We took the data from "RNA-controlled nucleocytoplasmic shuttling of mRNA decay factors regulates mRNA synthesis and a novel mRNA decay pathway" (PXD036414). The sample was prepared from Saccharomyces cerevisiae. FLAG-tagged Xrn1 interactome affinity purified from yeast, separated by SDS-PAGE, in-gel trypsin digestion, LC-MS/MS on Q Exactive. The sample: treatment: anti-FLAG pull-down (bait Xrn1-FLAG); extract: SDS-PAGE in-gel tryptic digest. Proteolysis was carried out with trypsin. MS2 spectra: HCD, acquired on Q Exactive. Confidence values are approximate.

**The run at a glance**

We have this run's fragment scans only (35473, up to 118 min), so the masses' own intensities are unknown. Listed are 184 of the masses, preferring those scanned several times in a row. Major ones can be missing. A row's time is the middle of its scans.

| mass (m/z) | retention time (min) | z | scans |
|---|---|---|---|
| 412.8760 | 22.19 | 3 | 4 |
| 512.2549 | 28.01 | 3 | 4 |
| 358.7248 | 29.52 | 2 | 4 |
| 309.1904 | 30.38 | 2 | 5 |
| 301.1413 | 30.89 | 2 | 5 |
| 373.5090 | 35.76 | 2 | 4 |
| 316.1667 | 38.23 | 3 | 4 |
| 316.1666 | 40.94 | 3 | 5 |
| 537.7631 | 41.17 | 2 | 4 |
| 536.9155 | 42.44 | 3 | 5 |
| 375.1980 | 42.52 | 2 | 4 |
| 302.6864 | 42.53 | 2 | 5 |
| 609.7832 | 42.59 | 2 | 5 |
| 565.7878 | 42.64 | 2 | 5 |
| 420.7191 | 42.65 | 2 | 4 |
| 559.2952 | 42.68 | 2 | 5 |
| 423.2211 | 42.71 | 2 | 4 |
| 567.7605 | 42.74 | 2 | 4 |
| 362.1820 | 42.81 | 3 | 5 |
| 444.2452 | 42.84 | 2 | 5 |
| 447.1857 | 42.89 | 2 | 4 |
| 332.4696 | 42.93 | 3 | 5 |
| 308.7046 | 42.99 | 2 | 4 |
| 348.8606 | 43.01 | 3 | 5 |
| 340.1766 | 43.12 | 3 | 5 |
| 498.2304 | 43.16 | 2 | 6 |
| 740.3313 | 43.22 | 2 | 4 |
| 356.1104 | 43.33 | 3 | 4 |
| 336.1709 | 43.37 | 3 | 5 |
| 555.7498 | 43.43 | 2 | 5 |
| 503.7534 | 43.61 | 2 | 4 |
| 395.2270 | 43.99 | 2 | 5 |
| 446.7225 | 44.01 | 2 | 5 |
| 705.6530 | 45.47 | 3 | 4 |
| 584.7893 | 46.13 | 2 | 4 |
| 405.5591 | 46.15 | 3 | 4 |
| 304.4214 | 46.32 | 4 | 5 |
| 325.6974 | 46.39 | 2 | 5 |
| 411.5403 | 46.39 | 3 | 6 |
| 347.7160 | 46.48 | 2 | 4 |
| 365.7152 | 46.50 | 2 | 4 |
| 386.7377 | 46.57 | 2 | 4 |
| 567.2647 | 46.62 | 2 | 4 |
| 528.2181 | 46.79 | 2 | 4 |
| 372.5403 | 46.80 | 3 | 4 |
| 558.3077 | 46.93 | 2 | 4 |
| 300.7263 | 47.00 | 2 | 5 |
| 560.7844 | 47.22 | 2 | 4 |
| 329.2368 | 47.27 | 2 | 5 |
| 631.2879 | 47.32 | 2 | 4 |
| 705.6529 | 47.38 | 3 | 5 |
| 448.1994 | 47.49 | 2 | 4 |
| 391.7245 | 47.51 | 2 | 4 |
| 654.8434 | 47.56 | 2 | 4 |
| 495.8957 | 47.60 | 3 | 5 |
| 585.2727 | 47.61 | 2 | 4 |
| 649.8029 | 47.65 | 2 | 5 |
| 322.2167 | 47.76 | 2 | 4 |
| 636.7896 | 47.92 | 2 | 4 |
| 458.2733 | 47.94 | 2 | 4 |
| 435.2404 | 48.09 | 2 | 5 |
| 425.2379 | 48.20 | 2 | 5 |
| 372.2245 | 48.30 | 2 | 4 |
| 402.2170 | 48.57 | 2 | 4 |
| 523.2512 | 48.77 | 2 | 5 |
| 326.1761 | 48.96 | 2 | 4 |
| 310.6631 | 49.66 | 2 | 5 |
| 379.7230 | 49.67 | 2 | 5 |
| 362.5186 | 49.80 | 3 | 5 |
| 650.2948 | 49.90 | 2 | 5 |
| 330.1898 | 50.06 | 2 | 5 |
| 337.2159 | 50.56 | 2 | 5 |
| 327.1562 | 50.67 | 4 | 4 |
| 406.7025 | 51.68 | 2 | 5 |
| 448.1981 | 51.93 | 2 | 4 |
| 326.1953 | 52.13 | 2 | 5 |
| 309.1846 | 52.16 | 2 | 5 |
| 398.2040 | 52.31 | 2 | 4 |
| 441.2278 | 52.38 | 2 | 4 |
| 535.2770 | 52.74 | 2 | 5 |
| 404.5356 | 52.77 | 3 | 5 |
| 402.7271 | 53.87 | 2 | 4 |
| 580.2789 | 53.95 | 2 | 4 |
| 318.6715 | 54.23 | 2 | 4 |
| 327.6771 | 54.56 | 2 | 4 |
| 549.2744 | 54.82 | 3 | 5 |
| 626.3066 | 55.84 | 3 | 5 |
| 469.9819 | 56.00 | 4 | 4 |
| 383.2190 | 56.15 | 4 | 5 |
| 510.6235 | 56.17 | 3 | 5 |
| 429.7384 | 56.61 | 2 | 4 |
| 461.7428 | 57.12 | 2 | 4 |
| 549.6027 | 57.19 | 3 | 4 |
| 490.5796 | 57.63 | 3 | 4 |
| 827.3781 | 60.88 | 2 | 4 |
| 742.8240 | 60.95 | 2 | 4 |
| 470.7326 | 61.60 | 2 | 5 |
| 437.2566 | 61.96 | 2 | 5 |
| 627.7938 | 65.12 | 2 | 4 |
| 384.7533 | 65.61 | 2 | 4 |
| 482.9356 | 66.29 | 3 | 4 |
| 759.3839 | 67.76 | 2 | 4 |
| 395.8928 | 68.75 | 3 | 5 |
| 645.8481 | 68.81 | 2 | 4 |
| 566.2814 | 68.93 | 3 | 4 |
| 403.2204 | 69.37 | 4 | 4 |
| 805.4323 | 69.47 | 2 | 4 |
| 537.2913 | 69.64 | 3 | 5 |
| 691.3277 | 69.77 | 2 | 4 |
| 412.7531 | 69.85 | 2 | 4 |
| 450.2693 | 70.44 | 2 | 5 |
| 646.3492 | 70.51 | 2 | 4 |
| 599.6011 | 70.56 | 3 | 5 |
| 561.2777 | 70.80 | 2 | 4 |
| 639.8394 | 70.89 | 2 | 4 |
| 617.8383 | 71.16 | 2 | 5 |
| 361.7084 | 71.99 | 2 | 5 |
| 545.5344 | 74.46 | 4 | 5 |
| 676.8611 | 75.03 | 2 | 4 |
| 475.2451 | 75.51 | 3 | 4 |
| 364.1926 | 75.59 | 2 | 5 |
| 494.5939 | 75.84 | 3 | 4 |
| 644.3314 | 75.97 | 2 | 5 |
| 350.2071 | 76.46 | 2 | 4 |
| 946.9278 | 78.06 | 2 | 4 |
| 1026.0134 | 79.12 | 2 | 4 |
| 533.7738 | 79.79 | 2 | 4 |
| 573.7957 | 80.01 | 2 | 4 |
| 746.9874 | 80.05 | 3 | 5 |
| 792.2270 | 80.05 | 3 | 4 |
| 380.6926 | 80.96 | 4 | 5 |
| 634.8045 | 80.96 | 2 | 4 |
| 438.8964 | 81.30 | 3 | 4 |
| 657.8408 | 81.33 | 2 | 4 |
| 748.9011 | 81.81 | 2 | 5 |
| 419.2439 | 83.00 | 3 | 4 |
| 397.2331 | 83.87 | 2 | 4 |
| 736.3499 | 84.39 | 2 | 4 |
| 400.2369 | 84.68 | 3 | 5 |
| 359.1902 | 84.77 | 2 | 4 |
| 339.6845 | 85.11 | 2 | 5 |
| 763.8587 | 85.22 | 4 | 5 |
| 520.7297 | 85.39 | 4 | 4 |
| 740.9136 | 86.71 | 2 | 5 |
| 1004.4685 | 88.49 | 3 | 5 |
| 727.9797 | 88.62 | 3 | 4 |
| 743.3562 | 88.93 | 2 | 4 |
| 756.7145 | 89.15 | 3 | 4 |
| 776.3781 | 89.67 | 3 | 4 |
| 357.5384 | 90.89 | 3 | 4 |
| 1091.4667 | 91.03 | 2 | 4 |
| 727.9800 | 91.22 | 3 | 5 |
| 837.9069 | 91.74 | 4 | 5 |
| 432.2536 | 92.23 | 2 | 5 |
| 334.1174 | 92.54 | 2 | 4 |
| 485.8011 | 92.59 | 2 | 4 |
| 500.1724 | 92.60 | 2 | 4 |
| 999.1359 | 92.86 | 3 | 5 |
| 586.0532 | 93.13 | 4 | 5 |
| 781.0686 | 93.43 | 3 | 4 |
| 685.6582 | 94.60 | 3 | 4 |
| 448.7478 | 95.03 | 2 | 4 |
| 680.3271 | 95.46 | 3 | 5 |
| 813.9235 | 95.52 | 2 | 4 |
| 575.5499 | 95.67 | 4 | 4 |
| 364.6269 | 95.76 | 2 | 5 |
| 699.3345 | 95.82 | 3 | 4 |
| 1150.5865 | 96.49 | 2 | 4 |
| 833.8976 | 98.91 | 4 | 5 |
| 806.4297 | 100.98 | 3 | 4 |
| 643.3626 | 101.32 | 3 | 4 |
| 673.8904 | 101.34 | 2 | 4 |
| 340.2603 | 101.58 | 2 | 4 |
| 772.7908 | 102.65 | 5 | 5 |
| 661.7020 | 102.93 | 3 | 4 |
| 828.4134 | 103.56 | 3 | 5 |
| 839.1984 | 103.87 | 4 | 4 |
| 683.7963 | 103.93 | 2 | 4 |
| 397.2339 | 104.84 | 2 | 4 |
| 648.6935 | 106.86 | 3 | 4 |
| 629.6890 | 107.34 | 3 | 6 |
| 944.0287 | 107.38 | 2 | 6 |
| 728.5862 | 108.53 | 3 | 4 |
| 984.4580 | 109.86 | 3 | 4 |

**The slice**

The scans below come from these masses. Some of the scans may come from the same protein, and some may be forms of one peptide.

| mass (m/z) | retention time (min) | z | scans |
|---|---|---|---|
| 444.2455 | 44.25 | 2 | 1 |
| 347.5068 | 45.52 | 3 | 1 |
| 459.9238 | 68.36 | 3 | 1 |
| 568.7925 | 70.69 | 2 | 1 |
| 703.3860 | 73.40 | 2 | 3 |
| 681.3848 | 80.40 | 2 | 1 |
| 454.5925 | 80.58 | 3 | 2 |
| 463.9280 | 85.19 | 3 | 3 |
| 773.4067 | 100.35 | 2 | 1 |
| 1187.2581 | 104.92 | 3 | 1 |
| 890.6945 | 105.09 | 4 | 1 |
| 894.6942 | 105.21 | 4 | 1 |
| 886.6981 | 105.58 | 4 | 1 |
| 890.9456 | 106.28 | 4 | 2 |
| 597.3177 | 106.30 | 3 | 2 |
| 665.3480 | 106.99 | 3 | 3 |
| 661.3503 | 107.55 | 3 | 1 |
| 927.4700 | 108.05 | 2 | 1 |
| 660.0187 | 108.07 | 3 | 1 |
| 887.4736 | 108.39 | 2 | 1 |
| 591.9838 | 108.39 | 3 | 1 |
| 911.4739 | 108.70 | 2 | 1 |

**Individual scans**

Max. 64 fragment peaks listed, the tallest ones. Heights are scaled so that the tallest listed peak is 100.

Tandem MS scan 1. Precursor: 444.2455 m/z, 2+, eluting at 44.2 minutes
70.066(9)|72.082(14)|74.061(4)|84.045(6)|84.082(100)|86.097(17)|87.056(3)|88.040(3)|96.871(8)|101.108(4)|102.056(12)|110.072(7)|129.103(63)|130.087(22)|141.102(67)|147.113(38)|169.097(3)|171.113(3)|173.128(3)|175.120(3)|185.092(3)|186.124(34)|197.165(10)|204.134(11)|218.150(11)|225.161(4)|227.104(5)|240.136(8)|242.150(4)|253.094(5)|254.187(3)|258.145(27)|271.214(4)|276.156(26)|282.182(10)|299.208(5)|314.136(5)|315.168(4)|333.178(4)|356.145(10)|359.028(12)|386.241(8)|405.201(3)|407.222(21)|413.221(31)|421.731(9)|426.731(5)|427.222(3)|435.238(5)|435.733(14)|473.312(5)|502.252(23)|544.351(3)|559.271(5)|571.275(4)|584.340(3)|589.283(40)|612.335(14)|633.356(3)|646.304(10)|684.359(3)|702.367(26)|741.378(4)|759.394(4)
Interpretation: K(+57.02)LSPEEK
Posterior probability: 70%
Could also be: (+57.02)-KLSPEEK 20%
Assigned peaks, assuming the first: 84.082 immonium K-NH3; 129.103 y1-H2O; 589.283 y5; 147.113 y1; 258.145 y2-H2O; 276.156 y2; 702.367 y6; 502.252 y4; 130.087 y1-NH3; 86.097 immonium L/I; 612.335 b5; 435.733 parent-NH3(2+); 102.056 immonium E; 282.182 b2-NH3; 356.145 PEE internal; 70.066 immonium P; 386.241 b3; 84.045 immonium E-H2O; 435.238 parent-H2O(2+); 314.136 SPE internal; 299.208 b2; 271.214 a2; 571.275 y5-H2O; 741.378 b6; 242.150 b4(2+); 101.108 immonium K; 684.359 y6-H2O; 584.340 a5; 405.201 y3; 427.222 LSPE internal

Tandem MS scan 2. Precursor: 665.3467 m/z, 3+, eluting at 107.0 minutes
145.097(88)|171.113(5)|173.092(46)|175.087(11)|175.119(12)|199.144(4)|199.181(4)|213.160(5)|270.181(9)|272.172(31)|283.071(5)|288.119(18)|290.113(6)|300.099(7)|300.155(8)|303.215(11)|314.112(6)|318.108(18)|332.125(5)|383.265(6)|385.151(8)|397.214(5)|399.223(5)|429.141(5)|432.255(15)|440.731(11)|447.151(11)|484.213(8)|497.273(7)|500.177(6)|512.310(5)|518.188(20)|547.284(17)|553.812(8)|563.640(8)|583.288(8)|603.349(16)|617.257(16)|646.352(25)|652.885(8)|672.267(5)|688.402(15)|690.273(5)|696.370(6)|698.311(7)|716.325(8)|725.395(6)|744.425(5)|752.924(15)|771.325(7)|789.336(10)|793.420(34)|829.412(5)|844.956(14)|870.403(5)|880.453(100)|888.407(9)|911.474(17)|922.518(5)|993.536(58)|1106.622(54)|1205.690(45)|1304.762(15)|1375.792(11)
Interpretation: TADW(+15.99)EAVVLISFVDEKR
Posterior probability: 90%
Assigned peaks: 880.453 y7; 145.097 a2; 993.536 y8; 1106.622 y9; 173.092 b2; 1205.690 y10; 793.420 y6; 646.352 y5; 518.188 ADW(+15.99)E internal; 318.108 DW(+15.99) internal; 288.119 b3; 547.284 y4; 911.474 y15(2+); 603.349 y10(2+); 688.402 y12(2+); 752.924 y13(2+); 1304.762 y11; 432.255 y3; 844.956 y14-H2O(2+); 175.119 y1; 440.731 y7(2+); 303.215 y2; 1375.792 y12; 447.151 DW(+15.99)E internal; 789.336 b7; 270.181 AVV internal; 888.407 b8; 553.812 y9(2+); 300.155 EAV internal; 652.885 y11(2+); 771.325 b7-H2O; 497.273 y8(2+); 383.265 AVVL internal; 314.112 W(+15.99)E-H2O internal; 290.113 DW(+15.99)-CO internal; 690.273 b6; 870.403 b8-H2O; 397.214 y6(2+); 171.113 AV internal; 332.125 W(+15.99)E internal; 213.160 VL internal; 672.267 b6-H2O; 399.223 EAVV internal; 429.141 DW(+15.99)E-H2O internal; 199.144 VV internal

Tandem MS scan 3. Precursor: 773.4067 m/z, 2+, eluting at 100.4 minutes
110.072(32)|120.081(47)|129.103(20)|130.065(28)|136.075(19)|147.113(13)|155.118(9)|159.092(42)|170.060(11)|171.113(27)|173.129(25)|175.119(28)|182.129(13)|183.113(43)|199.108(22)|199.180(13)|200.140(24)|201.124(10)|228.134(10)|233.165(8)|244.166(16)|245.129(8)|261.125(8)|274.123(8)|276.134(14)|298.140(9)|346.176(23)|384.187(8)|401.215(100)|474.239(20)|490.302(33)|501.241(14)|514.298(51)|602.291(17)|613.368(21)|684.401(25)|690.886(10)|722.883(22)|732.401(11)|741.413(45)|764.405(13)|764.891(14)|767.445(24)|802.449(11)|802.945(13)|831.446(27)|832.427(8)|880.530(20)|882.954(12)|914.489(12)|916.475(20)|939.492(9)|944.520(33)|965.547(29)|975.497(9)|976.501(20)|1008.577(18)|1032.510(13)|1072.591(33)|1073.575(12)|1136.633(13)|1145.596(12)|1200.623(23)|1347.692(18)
Interpretation: TPFQQLM(+15.99)AVLPER
Posterior probability: 99%
Assigned peaks: 401.215 y3; 514.298 y4; 120.081 immonium F; 741.413 parent-CH4SO(2+); 1072.591 y9; 944.520 y8; 175.119 y1; 831.446 y7; 171.113 a2; 684.401 y6; 767.445 y7-CH4SO; 1200.623 y10; 346.176 b3; 722.883 y12(2+); 199.108 b2; 613.368 y5; 880.530 y8-CH4SO; 474.239 b4; 1008.577 y9-CH4SO; 1347.692 y11; 602.291 b5; 276.134 FQ internal; 764.891 parent-NH3(2+); 1032.510 b9; 764.405 parent-H2O(2+); 1145.596 b10; 690.886 y12-CH4SO(2+); 261.125 LM(+15.99) internal; 245.129 PF internal; 384.187 y3-NH3

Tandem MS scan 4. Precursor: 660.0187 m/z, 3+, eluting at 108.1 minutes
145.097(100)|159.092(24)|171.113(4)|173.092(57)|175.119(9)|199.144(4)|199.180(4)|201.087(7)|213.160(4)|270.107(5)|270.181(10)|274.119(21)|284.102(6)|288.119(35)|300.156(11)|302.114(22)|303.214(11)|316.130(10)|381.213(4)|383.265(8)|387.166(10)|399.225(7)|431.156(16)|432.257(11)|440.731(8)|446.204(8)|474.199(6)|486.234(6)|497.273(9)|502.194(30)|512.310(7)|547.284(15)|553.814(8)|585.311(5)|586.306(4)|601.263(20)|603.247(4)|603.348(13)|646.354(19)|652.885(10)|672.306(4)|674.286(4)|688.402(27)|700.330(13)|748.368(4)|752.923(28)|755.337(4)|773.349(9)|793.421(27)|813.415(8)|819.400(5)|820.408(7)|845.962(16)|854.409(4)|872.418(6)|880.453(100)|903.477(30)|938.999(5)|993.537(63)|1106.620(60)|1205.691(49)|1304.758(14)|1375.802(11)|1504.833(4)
Compared with scan 2, the neutral mass is about 15.98 Da lighter. Recurring here: scan 2's y9(2+), y10, y10(2+), y11, y11(2+), y12, y12(2+) and y13(2+). Shifted by that mass, divided by the ion's charge: that scan's b6 to 674.286, b7 to 773.349, b8 to 872.418, y15(2+) to 903.477.
Interpretation: TADWEAVVLISFVDEKR
Posterior probability: 90%
Assigned peaks: 880.453 y7; 145.097 a2; 993.537 y8; 1106.620 y9; 173.092 b2; 1205.691 y10; 288.119 b3; 903.477 y15(2+); 502.194 ADWE internal; 752.923 y13(2+); 793.421 y6; 688.402 y12(2+); 159.092 immonium W; 302.114 DW internal; 274.119 DW-CO internal; 646.354 y5; 431.156 DWE internal; 845.962 y14(2+); 547.284 y4; 1304.758 y11; 603.348 y10(2+); 300.156 EAV internal; 1375.802 y12; 303.214 y2; 432.257 y3; 652.885 y11(2+); 316.130 WE internal; 387.166 WEA internal; 270.181 AVV internal; 175.119 y1; 773.349 b7; 497.273 y8(2+); 440.731 y7(2+); 446.204 a4; 553.814 y9(2+); 383.265 AVVL internal; 399.225 EAVV internal; 201.087 EA internal; 872.418 b8; 474.199 b4; 486.234 WEAV internal; 270.107 b3-H2O; 938.999 y16(2+); 674.286 b6; 213.160 VL internal; 199.144 VV internal; 854.409 b8-H2O; 603.247 b5; 1504.833 y13; 171.113 AV internal; 755.337 b7-H2O

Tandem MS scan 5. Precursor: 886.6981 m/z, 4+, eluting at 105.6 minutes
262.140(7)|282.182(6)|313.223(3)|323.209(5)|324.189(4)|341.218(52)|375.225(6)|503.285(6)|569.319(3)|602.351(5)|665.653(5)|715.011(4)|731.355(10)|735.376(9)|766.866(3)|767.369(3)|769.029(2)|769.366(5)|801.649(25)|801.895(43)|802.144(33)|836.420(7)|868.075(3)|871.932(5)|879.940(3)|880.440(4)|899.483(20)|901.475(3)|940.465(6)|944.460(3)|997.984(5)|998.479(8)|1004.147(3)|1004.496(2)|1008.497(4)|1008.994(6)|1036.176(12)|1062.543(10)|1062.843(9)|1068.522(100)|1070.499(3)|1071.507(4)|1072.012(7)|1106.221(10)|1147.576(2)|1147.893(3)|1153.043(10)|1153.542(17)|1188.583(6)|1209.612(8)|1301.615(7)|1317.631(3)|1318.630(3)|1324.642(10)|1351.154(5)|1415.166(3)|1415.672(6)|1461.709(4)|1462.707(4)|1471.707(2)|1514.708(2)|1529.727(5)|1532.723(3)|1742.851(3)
Interpretation: NLIPPAFRPLMYDEQSPIHDFYPAEVQLDK
Posterior probability: 99%
Assigned peaks: 1068.522 y27(3+); 341.218 b3; 801.895 y27(4+) iso1; 802.144 y27(4+) iso2; 801.649 y27(4+); 899.483 y8; 1036.176 y26(3+); 1106.221 y28(3+); 1062.543 y9; 1324.642 y11; 731.355 y12(2+); 1209.612 y10; 836.420 y14(2+); 262.140 y2; 1008.994 y17(2+) iso1; 375.225 y3; 503.285 y4; 323.209 b3-H2O; 602.351 y5; 1008.497 y17(2+); 880.440 y15(2+) iso1; 1462.707 b25-H2O(2+); 1461.709 y12; 324.189 b3-NH3; 569.319 PPAFR internal; 313.223 a3; 879.940 y15(2+); 1471.707 b25(2+)

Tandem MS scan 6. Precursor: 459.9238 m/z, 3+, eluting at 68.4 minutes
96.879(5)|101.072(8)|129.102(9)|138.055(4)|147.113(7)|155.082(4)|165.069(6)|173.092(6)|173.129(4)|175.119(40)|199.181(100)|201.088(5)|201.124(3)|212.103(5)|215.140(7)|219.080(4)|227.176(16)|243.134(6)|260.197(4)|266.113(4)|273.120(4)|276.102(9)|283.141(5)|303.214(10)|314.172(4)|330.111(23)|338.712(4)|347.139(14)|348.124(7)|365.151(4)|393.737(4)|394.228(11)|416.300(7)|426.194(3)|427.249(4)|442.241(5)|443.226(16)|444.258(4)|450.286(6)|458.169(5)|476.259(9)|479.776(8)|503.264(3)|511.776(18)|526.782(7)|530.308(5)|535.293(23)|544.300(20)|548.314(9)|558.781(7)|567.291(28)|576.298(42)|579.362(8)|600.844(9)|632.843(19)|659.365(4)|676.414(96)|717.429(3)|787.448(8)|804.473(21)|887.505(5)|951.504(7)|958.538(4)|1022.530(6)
Interpretation: LIEAM(+15.99)QPYLRK
Posterior probability: 99%
Assigned peaks: 199.181 a2; 676.414 y5; 576.298 y9(2+); 567.291 y9-H2O(2+); 330.111 EAM(+15.99)-H2O internal; 804.473 y6; 544.300 y9-CH4SO(2+); 632.843 y10(2+); 511.776 y8(2+); 227.176 b2; 347.139 AM(+15.99)Q internal; 394.228 y6-NH3(2+); 303.214 y2; 476.259 y7(2+); 276.102 M(+15.99)Q internal; 129.102 y1-H2O; 600.844 y10-CH4SO(2+); 579.362 y4; 787.448 y6-NH3; 479.776 y8-CH4SO(2+); 101.072 immonium Q; 416.300 y3; 215.140 IE-CO internal; 147.113 y1; 348.124 EAM(+15.99) internal; 951.504 y7; 173.092 EA-CO internal; 243.134 IE internal; 530.308 PYLR internal; 887.505 y7-CH4SO; 201.088 EA internal; 338.712 y5(2+); 219.080 AM(+15.99) internal; 444.258 y7-CH4SO(2+); 314.172 IEA internal; 503.264 y8-NH3(2+)

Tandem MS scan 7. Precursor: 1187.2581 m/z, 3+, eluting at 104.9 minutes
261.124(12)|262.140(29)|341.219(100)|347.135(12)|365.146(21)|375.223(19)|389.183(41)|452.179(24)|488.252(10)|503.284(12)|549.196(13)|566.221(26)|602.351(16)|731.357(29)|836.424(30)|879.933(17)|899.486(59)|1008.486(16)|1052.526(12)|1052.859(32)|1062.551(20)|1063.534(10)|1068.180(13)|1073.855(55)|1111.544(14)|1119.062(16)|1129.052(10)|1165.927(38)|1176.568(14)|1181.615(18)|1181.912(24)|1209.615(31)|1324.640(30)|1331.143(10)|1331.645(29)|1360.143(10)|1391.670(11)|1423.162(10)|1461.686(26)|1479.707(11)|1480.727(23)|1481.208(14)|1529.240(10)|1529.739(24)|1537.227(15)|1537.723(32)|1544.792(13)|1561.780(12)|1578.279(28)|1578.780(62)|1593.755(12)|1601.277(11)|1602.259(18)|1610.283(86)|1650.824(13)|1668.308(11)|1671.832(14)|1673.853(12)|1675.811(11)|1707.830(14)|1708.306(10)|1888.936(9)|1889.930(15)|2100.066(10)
Compared with scan 5, the neutral mass is about 15.99 Da heavier. The peaks in common include that scan's y9, y10, y11, y12, y12(2+), y14(2+), y15(2+) and y17(2+). Moved by the same mass, divided by the ion's charge: that scan's b25(2+) to 1479.707, y27(3+) to 1073.855, y28(3+) to 1111.544.
Interpretation: NLIPPAFRPLM(+15.99)YDEQSPIHDFYPAEVQLDK
Posterior probability: 99%
Assigned peaks: 341.219 b3; 1610.283 y27(2+); 1578.780 y27-CH4SO(2+) iso1; 899.486 y8; 1073.855 y27(3+); 1165.927 parent-CH4SO(3+); 1209.615 y10; 1324.640 y11; 836.424 y14(2+); 262.140 y2; 1331.645 b22(2+) iso1; 731.357 y12(2+); 1578.279 y27-CH4SO(2+); 1461.686 y12; 1529.739 b26(2+) iso1; 1062.551 y9; 375.223 y3; 879.933 y15(2+); 602.351 y5; 1008.486 y17(2+); 1889.930 b16 iso1; 1671.832 y14; 1111.544 y28(3+); 1544.792 b13; 261.124 YP internal; 1673.853 b14; 503.284 y4; 1601.277 y27-H2O(2+); 1479.707 b25(2+); 1529.240 b26(2+); 1331.143 b22(2+); 1888.936 b16

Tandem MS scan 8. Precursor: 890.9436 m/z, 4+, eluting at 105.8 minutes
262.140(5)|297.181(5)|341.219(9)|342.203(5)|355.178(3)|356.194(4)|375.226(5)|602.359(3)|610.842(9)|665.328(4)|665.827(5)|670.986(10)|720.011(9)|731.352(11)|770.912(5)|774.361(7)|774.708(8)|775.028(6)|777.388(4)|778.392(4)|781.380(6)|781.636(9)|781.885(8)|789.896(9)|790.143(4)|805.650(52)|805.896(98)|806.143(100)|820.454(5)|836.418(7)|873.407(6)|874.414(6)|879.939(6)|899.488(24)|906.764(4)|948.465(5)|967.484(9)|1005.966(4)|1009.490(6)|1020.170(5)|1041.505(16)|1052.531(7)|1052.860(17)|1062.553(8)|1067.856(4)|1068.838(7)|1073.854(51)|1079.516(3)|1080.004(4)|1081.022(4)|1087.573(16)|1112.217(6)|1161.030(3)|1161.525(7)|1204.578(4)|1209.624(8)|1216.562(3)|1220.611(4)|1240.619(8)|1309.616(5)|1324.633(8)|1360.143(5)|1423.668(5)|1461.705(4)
Interpretation: NLIPPAFRPLM(+15.99)YDEQSPIHDFYPAEVQLDK with an M+1 precursor
Posterior probability: 45%
Could also be: N(+0.98)LIPPAFRPLM(+15.99)YDEQSPIHDFYPAEVQLDK 30%; NLIPPAFRPLM(+15.99)YDEQ(+0.98)SPIHDFYPAEVQLDK 10%
Assigned peaks, assuming the first: 1073.854 y27(3+); 899.488 y8; 1041.505 y26(3+); 731.352 y12(2+); 341.219 b3; 1209.624 y10; 1240.619 b21-H2O(2+); 1324.633 y11; 1062.553 y9; 836.418 y14(2+); 879.939 y15(2+); 375.226 y3; 262.140 y2; 1461.705 y12; 602.359 y5

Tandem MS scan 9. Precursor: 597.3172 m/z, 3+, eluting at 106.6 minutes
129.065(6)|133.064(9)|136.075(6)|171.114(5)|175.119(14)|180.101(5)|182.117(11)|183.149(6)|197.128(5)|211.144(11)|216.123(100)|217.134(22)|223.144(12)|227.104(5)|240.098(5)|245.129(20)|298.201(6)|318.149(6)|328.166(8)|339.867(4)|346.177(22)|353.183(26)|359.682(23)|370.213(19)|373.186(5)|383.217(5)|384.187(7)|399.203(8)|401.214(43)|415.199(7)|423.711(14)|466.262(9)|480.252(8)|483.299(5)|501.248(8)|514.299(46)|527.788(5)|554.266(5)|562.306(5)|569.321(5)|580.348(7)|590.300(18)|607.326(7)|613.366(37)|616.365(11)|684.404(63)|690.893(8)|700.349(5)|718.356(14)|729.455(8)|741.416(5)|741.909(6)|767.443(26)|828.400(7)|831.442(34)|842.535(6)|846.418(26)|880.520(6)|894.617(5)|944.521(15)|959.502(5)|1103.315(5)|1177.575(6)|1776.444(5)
Against scan 3, the neutral mass is about 244.13 Da heavier. Shared peaks include that scan's y1, y3, y4, y5, y6, y7 and y8. Moved by the same mass: that scan's b3 to 590.300 (b5 here), b4 to 718.356 (b6 here), b5 to 846.418 (b7 here).
Interpretation: PFTPFQQLM(+15.99)AVLPER
Posterior probability: 99%
Assigned peaks: 684.404 y6; 514.299 y4; 401.214 y3; 613.366 y5; 831.442 y7; 767.443 y7-CH4SO; 846.418 b7; 217.134 a2; 346.177 b3; 245.129 b2; 590.300 b5; 944.521 y8; 718.356 b6; 175.119 y1; 211.144 LP internal; 501.248 PFQQ internal; 328.166 b3-H2O; 384.187 y3-NH3; 828.400 b7-H2O; 318.149 M(+15.99)AV internal; 1177.575 b10; 183.149 LP-CO internal; 700.349 b6-H2O; 562.306 a5; 959.502 b8; 171.114 AV internal; 373.186 PFQ internal; 227.104 PE internal; 527.788 y9-H2O(2+)

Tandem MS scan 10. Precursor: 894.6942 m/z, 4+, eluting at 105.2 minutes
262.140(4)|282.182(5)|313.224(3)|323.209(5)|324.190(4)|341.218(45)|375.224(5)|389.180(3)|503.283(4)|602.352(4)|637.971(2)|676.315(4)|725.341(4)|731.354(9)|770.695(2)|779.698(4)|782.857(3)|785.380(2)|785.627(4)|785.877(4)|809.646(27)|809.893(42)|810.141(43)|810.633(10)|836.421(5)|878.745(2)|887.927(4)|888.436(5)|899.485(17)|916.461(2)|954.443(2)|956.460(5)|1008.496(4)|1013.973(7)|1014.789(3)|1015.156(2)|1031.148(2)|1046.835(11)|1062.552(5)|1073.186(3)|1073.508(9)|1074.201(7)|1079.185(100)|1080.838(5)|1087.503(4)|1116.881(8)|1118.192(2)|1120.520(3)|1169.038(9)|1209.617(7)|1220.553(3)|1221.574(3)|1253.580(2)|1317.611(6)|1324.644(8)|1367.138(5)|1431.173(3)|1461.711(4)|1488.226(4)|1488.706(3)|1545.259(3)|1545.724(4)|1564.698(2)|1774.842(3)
Interpretation: NLIPPAFRPLM(+31.99)YDEQSPIHDFYPAEVQLDK
Posterior probability: 35%
Assigned peaks: 1079.185 y27(3+); 341.218 b3; 810.141 y27(4+) iso2; 809.893 y27(4+) iso1; 809.646 y27(4+); 899.485 y8; 1046.835 y26(3+); 731.354 y12(2+); 1324.644 y11; 1116.881 y28(3+); 1209.617 y10; 836.421 y14(2+); 1062.552 y9; 323.209 b3-H2O; 375.224 y3; 262.140 y2; 1008.496 y17(2+); 602.352 y5; 324.190 b3-NH3; 503.283 y4; 1461.711 y12; 313.224 a3

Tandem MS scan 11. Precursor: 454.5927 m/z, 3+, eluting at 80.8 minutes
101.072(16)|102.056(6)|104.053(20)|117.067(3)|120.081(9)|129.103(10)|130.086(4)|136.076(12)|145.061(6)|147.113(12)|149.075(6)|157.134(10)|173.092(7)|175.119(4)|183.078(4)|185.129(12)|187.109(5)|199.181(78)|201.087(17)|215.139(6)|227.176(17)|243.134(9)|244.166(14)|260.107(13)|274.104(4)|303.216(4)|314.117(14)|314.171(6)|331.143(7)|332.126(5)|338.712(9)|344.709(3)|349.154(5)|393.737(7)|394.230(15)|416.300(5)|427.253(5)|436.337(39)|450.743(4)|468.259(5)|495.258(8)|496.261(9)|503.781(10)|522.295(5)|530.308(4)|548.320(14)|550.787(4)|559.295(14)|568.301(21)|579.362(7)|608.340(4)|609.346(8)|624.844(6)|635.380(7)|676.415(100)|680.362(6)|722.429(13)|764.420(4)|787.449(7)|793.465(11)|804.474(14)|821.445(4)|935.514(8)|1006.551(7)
Against scan 6, the neutral mass is about 15.99 Da lighter. The peaks in common include scan 6's b2, y1, y2, y3, y4, y5, y5(2+) and y6. Shifted by that mass, divided by the ion's charge: that scan's y7 to 935.514, y7(2+) to 468.259, y8(2+) to 503.781, y9(2+) to 568.301, y10(2+) to 624.844.
Interpretation: LIEAMQPYLRK
Posterior probability: 99%
Assigned peaks: 676.415 y5; 199.181 a2; 568.301 y9(2+); 104.053 immonium M; 227.176 b2; 201.087 EA internal; 101.072 immonium Q; 394.230 y6-NH3(2+); 559.295 y9-H2O(2+); 314.117 EAM-H2O internal; 804.474 y6; 260.107 MQ internal; 136.076 immonium Y; 147.113 y1; 129.103 y1-H2O; 503.781 y8(2+); 338.712 y5(2+); 243.134 IE internal; 935.514 y7; 331.143 AMQ internal; 787.449 y6-NH3; 173.092 EA-CO internal; 1006.551 y8; 579.362 y4; 314.171 IEA internal; 624.844 y10(2+); 102.056 immonium E; 215.139 IE-CO internal; 416.300 y3; 427.253 b4; 332.126 EAM internal; 468.259 y7(2+); 530.308 PYLR internal; 130.086 y1-NH3; 183.078 EA-H2O internal; 303.216 y2

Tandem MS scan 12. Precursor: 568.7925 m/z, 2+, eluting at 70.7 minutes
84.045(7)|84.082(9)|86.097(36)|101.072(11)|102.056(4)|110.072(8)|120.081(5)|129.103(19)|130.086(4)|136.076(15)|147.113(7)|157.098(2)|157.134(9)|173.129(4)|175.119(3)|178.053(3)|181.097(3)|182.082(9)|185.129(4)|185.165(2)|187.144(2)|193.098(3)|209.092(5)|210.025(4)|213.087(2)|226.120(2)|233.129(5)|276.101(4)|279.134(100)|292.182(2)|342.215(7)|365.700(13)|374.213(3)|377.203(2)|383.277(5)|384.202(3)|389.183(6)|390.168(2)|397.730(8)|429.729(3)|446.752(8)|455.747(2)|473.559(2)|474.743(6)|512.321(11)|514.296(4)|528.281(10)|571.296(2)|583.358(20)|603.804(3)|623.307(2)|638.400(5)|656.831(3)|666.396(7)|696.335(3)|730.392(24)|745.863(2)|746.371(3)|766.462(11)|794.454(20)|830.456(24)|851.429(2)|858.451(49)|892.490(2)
Interpretation: RLIEAM(+15.99)QPY
Posterior probability: 99%
Assigned peaks: 279.134 y2; 858.451 b7; 86.097 immonium L/I; 730.392 b6; 830.456 a7; 583.358 b5; 794.454 b7-CH4SO; 136.076 immonium Y; 365.700 b6(2+); 101.072 immonium Q; 512.321 b4; 182.082 y1; 666.396 b6-CH4SO; 84.045 immonium E-H2O; 389.183 y3-H2O; 383.277 b3; 102.056 immonium E; 276.101 M(+15.99)Q internal; 429.729 b7(2+); 292.182 b5(2+); 390.168 y3-NH3; 226.120 QP internal

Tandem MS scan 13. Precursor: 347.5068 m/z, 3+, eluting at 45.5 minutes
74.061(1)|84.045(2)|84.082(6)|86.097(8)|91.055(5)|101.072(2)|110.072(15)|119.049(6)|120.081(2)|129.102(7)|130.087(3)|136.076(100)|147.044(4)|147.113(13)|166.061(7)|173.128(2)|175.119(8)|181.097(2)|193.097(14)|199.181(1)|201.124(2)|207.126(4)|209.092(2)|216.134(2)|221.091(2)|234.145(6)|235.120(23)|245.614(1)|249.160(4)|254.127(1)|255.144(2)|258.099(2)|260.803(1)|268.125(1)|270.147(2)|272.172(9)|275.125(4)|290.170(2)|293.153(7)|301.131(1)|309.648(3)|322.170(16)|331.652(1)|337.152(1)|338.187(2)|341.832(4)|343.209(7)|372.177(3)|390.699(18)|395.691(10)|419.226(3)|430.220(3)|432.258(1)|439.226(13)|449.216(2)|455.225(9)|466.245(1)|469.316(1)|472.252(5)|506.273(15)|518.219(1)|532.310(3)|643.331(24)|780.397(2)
Interpretation: YPHHYAPR
Posterior probability: 99%
Assigned peaks: 136.076 immonium Y; 643.331 y5; 235.120 PH internal; 390.699 y6(2+); 322.170 y5(2+); 506.273 y4; 110.072 immonium H; 439.226 y7(2+); 272.172 y2; 175.119 y1; 293.153 y7(3+); 343.209 y3; 207.126 PH-CO internal; 275.125 HH internal; 341.832 parent-NH3(3+); 372.177 PHH internal; 255.144 y2-NH3; 780.397 y6; 260.803 y6(3+); 301.131 HY internal; 268.125 b4(2+)

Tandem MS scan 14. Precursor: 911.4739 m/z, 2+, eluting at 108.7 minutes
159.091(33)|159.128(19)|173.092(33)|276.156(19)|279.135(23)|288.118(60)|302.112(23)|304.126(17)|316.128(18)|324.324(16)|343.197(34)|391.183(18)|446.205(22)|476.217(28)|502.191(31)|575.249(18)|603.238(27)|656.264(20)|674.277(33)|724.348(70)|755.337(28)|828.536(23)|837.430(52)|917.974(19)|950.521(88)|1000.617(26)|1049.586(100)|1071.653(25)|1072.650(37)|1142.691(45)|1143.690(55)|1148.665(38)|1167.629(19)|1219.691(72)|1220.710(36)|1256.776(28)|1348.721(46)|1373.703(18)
Against scan 4, this peptide measures about 156.10 Da lighter. Recurring here: that scan's b2, b3, b5 and b6. Shifted by that mass: that scan's y3 to 276.156 (y2 here), y4 to 391.183 (y3 here), y7 to 724.348 (y6 here), y8 to 837.430 (y7 here), y9 to 950.521 (y8 here).
Interpretation: TADWEAVVLISFVDEK
Posterior probability: 90%
Assigned peaks: 1049.586 y9; 950.521 y8; 1219.691 y11; 724.348 y6; 288.118 b3; 837.430 y7; 1348.721 y12; 1148.665 y10; 159.091 immonium W; 674.277 b6; 173.092 b2; 502.191 ADWE internal; 755.337 b7-H2O; 603.238 b5; 302.112 DW internal; 656.264 b6-H2O; 276.156 y2; 575.249 a5; 316.128 WE internal; 391.183 y3

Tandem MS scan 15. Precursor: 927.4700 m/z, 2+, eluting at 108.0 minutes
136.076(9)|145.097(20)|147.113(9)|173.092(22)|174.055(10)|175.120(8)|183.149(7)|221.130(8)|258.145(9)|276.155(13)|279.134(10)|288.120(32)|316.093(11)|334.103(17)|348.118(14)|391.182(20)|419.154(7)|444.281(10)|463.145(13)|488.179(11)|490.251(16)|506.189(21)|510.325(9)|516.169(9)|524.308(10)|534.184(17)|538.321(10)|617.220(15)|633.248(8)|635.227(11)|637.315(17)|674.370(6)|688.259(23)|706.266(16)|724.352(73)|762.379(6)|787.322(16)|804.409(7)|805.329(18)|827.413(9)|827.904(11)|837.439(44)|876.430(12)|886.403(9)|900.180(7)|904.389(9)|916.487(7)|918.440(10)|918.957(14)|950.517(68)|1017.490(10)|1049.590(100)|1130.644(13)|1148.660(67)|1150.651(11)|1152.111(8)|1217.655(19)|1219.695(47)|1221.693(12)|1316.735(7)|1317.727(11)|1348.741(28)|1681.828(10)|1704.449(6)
Against scan 14, this peptide measures about 31.99 Da heavier. Shared peaks include scan 14's y3, y6, y7, y8, y9, y10, y11 and y12. Moved by the same mass: that scan's b5 to 635.227, b6 to 706.266.
Interpretation: TADW(+31.99)EAVVLISFVDEK
Posterior probability: 90%
Assigned peaks: 1049.590 y9; 724.352 y6; 950.517 y8; 1148.660 y10; 1219.695 y11; 837.439 y7; 288.120 b3; 1348.741 y12; 688.259 b6-H2O; 173.092 b2; 506.189 b4; 391.182 y3; 145.097 a2; 805.329 b7; 334.103 DW(+31.99) internal; 637.315 y5; 534.184 ADW(+31.99)E internal; 490.251 y4; 787.322 b7-H2O; 706.266 b6; 617.220 b5-H2O; 348.118 W(+31.99)E internal; 918.957 parent-NH3(2+); 463.145 DW(+31.99)E internal; 276.155 y2; 1130.644 y10-H2O; 635.227 b5; 488.179 b4-H2O; 1681.828 y14; 1017.490 b9; 886.403 b8-H2O; 258.145 y2-H2O; 147.113 y1; 419.154 W(+31.99)EA internal

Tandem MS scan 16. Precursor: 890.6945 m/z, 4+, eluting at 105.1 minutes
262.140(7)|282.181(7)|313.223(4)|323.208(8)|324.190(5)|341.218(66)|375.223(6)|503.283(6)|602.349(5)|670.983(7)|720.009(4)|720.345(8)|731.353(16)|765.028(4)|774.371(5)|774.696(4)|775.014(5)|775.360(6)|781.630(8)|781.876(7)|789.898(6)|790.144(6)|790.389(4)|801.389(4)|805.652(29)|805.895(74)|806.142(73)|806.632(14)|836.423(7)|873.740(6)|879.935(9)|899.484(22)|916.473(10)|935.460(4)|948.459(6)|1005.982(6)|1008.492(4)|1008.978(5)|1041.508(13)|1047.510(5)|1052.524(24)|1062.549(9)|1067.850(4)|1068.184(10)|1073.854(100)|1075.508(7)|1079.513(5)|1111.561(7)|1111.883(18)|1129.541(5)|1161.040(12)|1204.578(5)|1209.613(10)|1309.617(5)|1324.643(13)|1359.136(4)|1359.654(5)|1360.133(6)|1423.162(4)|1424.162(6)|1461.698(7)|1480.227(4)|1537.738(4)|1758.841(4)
Same neutral mass as scan 7, at another charge and at about the same time. Recurring here: scan 7's y10, y11, y12, y12(2+), y14(2+), y15(2+), y17(2+) and y27(3+).
Interpretation: NLIPPAFRPLM(+15.99)YDEQSPIHDFYPAEVQLDK
Posterior probability: 99%
Assigned peaks: 1073.854 y27(3+); 341.218 b3; 899.484 y8; 731.353 y12(2+); 1324.643 y11; 1041.508 y26(3+); 1209.613 y10; 879.935 y15(2+); 1062.549 y9; 323.208 b3-H2O; 1461.698 y12; 262.140 y2; 836.423 y14(2+); 375.223 y3; 503.283 y4; 324.190 b3-NH3; 602.349 y5; 1008.492 y17(2+); 935.460 y16-NH3(2+); 313.223 a3

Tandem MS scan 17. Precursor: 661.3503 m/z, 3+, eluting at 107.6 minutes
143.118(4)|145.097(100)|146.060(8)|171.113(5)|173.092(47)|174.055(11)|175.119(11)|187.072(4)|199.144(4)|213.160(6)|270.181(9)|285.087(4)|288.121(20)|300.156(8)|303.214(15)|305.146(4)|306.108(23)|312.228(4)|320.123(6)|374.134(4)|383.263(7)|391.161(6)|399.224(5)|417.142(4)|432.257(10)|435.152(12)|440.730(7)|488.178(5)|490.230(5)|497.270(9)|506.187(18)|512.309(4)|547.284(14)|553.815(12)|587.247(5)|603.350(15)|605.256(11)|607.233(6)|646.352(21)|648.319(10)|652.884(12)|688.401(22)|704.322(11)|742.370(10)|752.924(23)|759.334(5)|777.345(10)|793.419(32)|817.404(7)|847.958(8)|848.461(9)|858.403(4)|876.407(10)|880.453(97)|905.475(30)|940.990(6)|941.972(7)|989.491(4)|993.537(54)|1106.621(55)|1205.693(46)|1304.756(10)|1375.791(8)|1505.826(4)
Compared with scan 4, this peptide measures about 3.99 Da heavier. Shared peaks include that scan's y9(2+), y10, y10(2+), y11, y11(2+), y12, y12(2+) and y13(2+). Shifted by that mass, divided by the ion's charge: scan 4's b5 to 607.233, b7 to 777.345, b8 to 876.407, y14(2+) to 847.958, y15(2+) to 905.475.
Interpretation: TADW(+3.99)EAVVLISFVDEKR
Posterior probability: 90%
Assigned peaks: 145.097 a2; 880.453 y7; 1106.621 y9; 993.537 y8; 173.092 b2; 1205.693 y10; 793.419 y6; 905.475 y15(2+); 752.924 y13(2+); 306.108 DW(+3.99) internal; 688.401 y12(2+); 646.352 y5; 288.121 b3; 506.187 ADW(+3.99)E internal; 603.350 y10(2+); 303.214 y2; 547.284 y4; 553.815 y9(2+); 652.884 y11(2+); 435.152 DW(+3.99)E internal; 175.119 y1; 432.257 y3; 1304.756 y11; 876.407 b8; 777.345 b7; 848.461 y14(2+) iso1; 270.181 AVV internal; 497.270 y8(2+); 300.156 EAV internal; 1375.791 y12; 847.958 y14(2+); 440.730 y7(2+); 383.263 AVVL internal; 940.990 y16(2+); 213.160 VL internal; 391.161 W(+3.99)EA internal; 320.123 W(+3.99)E internal; 607.233 b5; 490.230 W(+3.99)EAV internal; 171.113 AV internal; 399.224 EAVV internal; 759.334 b7-H2O; 989.491 b9; 417.142 DW(+3.99)E-H2O internal; 312.228 VVL internal; 187.072 AD internal; 858.403 b8-H2O; 143.118 AV-CO internal; 199.144 VV internal

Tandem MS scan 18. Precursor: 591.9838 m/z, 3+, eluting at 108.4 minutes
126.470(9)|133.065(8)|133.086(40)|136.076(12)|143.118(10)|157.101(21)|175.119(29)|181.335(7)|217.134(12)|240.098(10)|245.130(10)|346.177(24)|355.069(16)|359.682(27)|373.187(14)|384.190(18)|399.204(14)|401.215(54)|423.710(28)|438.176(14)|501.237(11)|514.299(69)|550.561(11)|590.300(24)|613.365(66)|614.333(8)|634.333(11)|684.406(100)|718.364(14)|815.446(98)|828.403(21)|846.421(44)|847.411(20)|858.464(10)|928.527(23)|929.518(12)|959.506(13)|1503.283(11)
Compared with scan 9, this peptide measures about 16.00 Da lighter. The peaks in common include scan 9's b6, b7, b8, y1, y3, y4, y5 and y6. Moved by the same mass: that scan's y7 to 815.446, y8 to 928.527.
Interpretation: PFTPFQQLMAVLPER
Posterior probability: 99%
Assigned peaks: 684.406 y6; 815.446 y7; 514.299 y4; 613.365 y5; 401.215 y3; 846.421 b7; 175.119 y1; 590.300 b5; 346.177 b3; 928.527 y8; 828.403 b7-H2O; 384.190 y3-NH3; 718.364 b6; 373.187 PFQ internal; 959.506 b8; 217.134 a2; 245.130 b2; 614.333 PFQQL internal

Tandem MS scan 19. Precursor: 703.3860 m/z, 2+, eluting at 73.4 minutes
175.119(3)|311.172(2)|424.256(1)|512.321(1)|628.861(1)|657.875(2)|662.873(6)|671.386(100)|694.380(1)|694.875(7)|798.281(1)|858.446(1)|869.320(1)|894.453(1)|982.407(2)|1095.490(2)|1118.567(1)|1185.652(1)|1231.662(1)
Interpretation: RLIEAM(+15.99)QPYLR
Posterior probability: 90%
Assigned peaks: 671.386 parent-CH4SO(2+); 694.875 parent-NH3(2+); 175.119 y1; 694.380 parent-H2O(2+); 858.446 b7; 512.321 b4; 1118.567 b9; 894.453 y7; 1231.662 b10

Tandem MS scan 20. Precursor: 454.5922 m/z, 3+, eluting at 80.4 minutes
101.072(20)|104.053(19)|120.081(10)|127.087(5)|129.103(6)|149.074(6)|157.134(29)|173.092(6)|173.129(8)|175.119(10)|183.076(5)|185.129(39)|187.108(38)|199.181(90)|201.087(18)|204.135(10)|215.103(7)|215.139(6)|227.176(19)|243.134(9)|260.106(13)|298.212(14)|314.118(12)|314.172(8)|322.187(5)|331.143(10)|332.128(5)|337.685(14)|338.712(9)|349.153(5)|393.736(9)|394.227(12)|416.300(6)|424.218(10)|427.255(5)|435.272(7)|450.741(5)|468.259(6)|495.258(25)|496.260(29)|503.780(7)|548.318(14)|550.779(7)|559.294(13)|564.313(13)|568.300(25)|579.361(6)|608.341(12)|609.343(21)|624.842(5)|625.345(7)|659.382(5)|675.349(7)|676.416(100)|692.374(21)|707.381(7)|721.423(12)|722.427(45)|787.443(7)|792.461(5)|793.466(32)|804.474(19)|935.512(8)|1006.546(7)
The same precursor as scan 11 and at about the same time. The peaks in common include scan 11's y5(2+), y6, y7, y7(2+), y8, y8(2+), y9(2+) and y10(2+).
Interpretation: LIEAMQPYLRK
Posterior probability: 99%
Assigned peaks: 676.416 y5; 199.181 a2; 568.300 y9(2+); 101.072 immonium Q; 104.053 immonium M; 804.474 y6; 227.176 b2; 201.087 EA internal; 260.106 MQ internal; 559.294 y9-H2O(2+); 314.118 EAM-H2O internal; 394.227 y6-NH3(2+); 331.143 AMQ internal; 243.134 IE internal; 338.712 y5(2+); 314.172 IEA internal; 935.512 y7; 1006.546 y8; 503.780 y8(2+); 787.443 y6-NH3; 625.345 y10(2+) iso1; 173.092 EA-CO internal; 129.103 y1-H2O; 416.300 y3; 468.259 y7(2+); 579.361 y4; 215.139 IE-CO internal; 332.128 EAM internal; 183.076 EA-H2O internal; 427.255 b4; 659.382 y5-NH3; 624.842 y10(2+)

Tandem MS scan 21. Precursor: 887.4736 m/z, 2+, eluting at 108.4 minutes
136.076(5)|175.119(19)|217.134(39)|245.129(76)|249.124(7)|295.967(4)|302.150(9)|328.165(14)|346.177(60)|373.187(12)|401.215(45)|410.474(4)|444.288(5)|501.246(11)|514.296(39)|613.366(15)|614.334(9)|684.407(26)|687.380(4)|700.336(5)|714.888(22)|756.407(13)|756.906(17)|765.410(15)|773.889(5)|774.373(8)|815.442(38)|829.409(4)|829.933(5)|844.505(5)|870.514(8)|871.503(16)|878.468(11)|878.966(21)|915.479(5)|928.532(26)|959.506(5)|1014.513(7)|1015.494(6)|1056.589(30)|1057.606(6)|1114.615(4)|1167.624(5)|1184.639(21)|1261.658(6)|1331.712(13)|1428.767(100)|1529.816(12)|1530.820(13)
Same neutral mass as scan 18, in a different charge state and at about the same time. The peaks in common include that scan's b8, y1, y3, y4, y5, y6, y7 and y8.
Interpretation: PFTPFQQLMAVLPER
Posterior probability: 99%
Assigned peaks: 1428.767 y12; 245.129 b2; 346.177 b3; 401.215 y3; 514.296 y4; 217.134 a2; 815.442 y7; 1056.589 y9; 928.532 y8; 684.407 y6; 714.888 y12(2+); 878.966 parent-NH3(2+); 1184.639 y10; 175.119 y1; 756.906 y13-NH3(2+); 765.410 y13(2+); 613.366 y5; 328.165 b3-H2O; 1530.820 y13 iso1; 756.407 y13-H2O(2+); 1331.712 y11; 1529.816 y13; 373.187 PFQ internal; 878.468 parent-H2O(2+); 501.246 PFQQ internal; 614.334 PFQQL internal; 249.124 FT internal; 829.933 y14-H2O(2+); 959.506 b8; 1167.624 y10-NH3; 700.336 b6-H2O

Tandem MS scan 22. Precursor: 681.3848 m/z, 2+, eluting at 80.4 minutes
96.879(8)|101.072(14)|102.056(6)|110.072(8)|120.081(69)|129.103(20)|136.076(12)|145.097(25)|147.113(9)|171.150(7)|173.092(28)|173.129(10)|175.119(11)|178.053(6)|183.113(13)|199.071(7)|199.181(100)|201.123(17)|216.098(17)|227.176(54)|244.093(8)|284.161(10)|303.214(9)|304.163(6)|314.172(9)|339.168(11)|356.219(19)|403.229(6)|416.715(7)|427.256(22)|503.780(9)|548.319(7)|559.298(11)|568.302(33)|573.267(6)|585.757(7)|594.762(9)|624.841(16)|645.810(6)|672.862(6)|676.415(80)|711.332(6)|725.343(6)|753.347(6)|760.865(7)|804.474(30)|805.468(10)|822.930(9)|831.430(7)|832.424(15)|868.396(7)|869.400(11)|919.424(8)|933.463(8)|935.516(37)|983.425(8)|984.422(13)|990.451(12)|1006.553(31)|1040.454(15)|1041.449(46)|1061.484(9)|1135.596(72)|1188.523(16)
Same neutral mass as scan 20, in a different charge state and at about the same time. Recurring here: that scan's b4, y5, y6, y7, y8, y8(2+), y9(2+) and y10(2+).
Interpretation: LIEAMQPYLRK
Posterior probability: 99%
Assigned peaks: 199.181 a2; 676.415 y5; 1135.596 y9; 227.176 b2; 935.516 y7; 568.302 y9(2+); 1006.553 y8; 804.474 y6; 427.256 b4; 129.103 y1-H2O; 356.219 b3; 624.841 y10(2+); 101.072 immonium Q; 136.076 immonium Y; 559.298 y9-H2O(2+); 147.113 y1; 314.172 IEA internal; 503.780 y8(2+); 303.214 y2; 102.056 immonium E

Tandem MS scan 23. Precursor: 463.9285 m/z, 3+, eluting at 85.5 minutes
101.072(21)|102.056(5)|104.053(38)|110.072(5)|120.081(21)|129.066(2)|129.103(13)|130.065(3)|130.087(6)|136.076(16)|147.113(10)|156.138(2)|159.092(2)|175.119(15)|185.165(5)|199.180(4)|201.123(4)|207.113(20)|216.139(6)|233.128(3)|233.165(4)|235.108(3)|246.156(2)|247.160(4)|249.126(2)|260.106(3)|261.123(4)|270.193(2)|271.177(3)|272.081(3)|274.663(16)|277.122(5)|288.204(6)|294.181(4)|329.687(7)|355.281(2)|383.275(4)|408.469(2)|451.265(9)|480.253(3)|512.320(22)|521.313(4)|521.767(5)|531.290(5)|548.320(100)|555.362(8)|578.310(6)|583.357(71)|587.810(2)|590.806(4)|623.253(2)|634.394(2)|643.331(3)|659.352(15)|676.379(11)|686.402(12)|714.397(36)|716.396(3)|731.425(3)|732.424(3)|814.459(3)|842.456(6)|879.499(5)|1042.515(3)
Relative to scan 19, this peptide measures about 15.99 Da lighter. The peaks in common include that scan's b4 and y1. Moved by the same mass: that scan's b7 to 842.456.
Interpretation: RLIEAMQPYLR
Posterior probability: 99%
Assigned peaks: 548.320 y4; 583.357 b5; 104.053 immonium M; 714.397 b6; 512.320 b4; 101.072 immonium Q; 136.076 immonium Y; 274.663 y4(2+); 175.119 y1; 659.352 y5-NH3; 686.402 a6; 676.379 y5; 451.265 y3; 555.362 a5; 842.456 b7; 288.204 y2; 102.056 immonium E; 531.290 y4-NH3; 383.275 b3; 261.123 PY internal; 260.106 MQ internal; 271.177 y2-NH3; 233.128 PY-CO internal; 814.459 a7; 270.193 b2; 355.281 a3

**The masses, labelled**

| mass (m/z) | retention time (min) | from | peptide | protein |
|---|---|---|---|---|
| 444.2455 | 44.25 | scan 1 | K(+57.02)LSPEEK (site uncertain) | XRN1 |
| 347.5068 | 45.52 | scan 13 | YPHHYAPR | XRN1 |
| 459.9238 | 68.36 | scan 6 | LIEAM(+15.99)QPYLRK | XRN1 |
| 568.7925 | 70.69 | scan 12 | RLIEAM(+15.99)QPY | XRN1 |
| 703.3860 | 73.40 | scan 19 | RLIEAM(+15.99)QPYLR | XRN1 |
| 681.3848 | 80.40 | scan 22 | LIEAMQPYLRK | XRN1 |
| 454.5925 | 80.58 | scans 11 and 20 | LIEAMQPYLRK | XRN1 |
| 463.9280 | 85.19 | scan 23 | RLIEAMQPYLR | XRN1 |
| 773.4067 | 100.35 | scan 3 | TPFQQLM(+15.99)AVLPER | XRN1 |
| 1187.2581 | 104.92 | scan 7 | NLIPPAFRPLM(+15.99)YDEQSPIHDFYPAEVQLDK | XRN1 |
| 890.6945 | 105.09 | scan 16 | NLIPPAFRPLM(+15.99)YDEQSPIHDFYPAEVQLDK | XRN1 |
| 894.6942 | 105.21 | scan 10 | NLIPPAFRPLM(+31.99)YDEQSPIHDFYPAEVQLDK (only a guess) | XRN1, if the peptide is right |
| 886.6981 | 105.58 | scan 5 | NLIPPAFRPLMYDEQSPIHDFYPAEVQLDK | XRN1 |
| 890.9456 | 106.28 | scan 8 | NLIPPAFRPLM(+15.99)YDEQSPIHDFYPAEVQLDK with an M+1 precursor (modification uncertain) | XRN1 |
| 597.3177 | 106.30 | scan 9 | PFTPFQQLM(+15.99)AVLPER | XRN1 |
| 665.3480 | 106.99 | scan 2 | TADW(+15.99)EAVVLISFVDEKR | XRN1 |
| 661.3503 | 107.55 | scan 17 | TADW(+3.99)EAVVLISFVDEKR | XRN1 |
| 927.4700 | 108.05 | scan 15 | TADW(+31.99)EAVVLISFVDEK | XRN1 |
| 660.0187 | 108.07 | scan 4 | TADWEAVVLISFVDEKR | XRN1 |
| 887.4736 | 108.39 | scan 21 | PFTPFQQLMAVLPER | XRN1 |
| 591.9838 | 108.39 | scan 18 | PFTPFQQLMAVLPER | XRN1 |
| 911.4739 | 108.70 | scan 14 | TADWEAVVLISFVDEK | XRN1 |

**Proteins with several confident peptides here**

- Scans 1, 2, 3, 4, 5, 6, 7, 8, 9, 11, 12, 13, 14, 15, 16, 17, 18, 19, 20, 21, 22 and 23: 10 peptides of 5'-3' exoribonuclease 1 (XRN1, P22147). These scans cover residues 559-566, 585-599, 602-631 and 635-668 of its 1528 residues. Scan 10 may belong here too.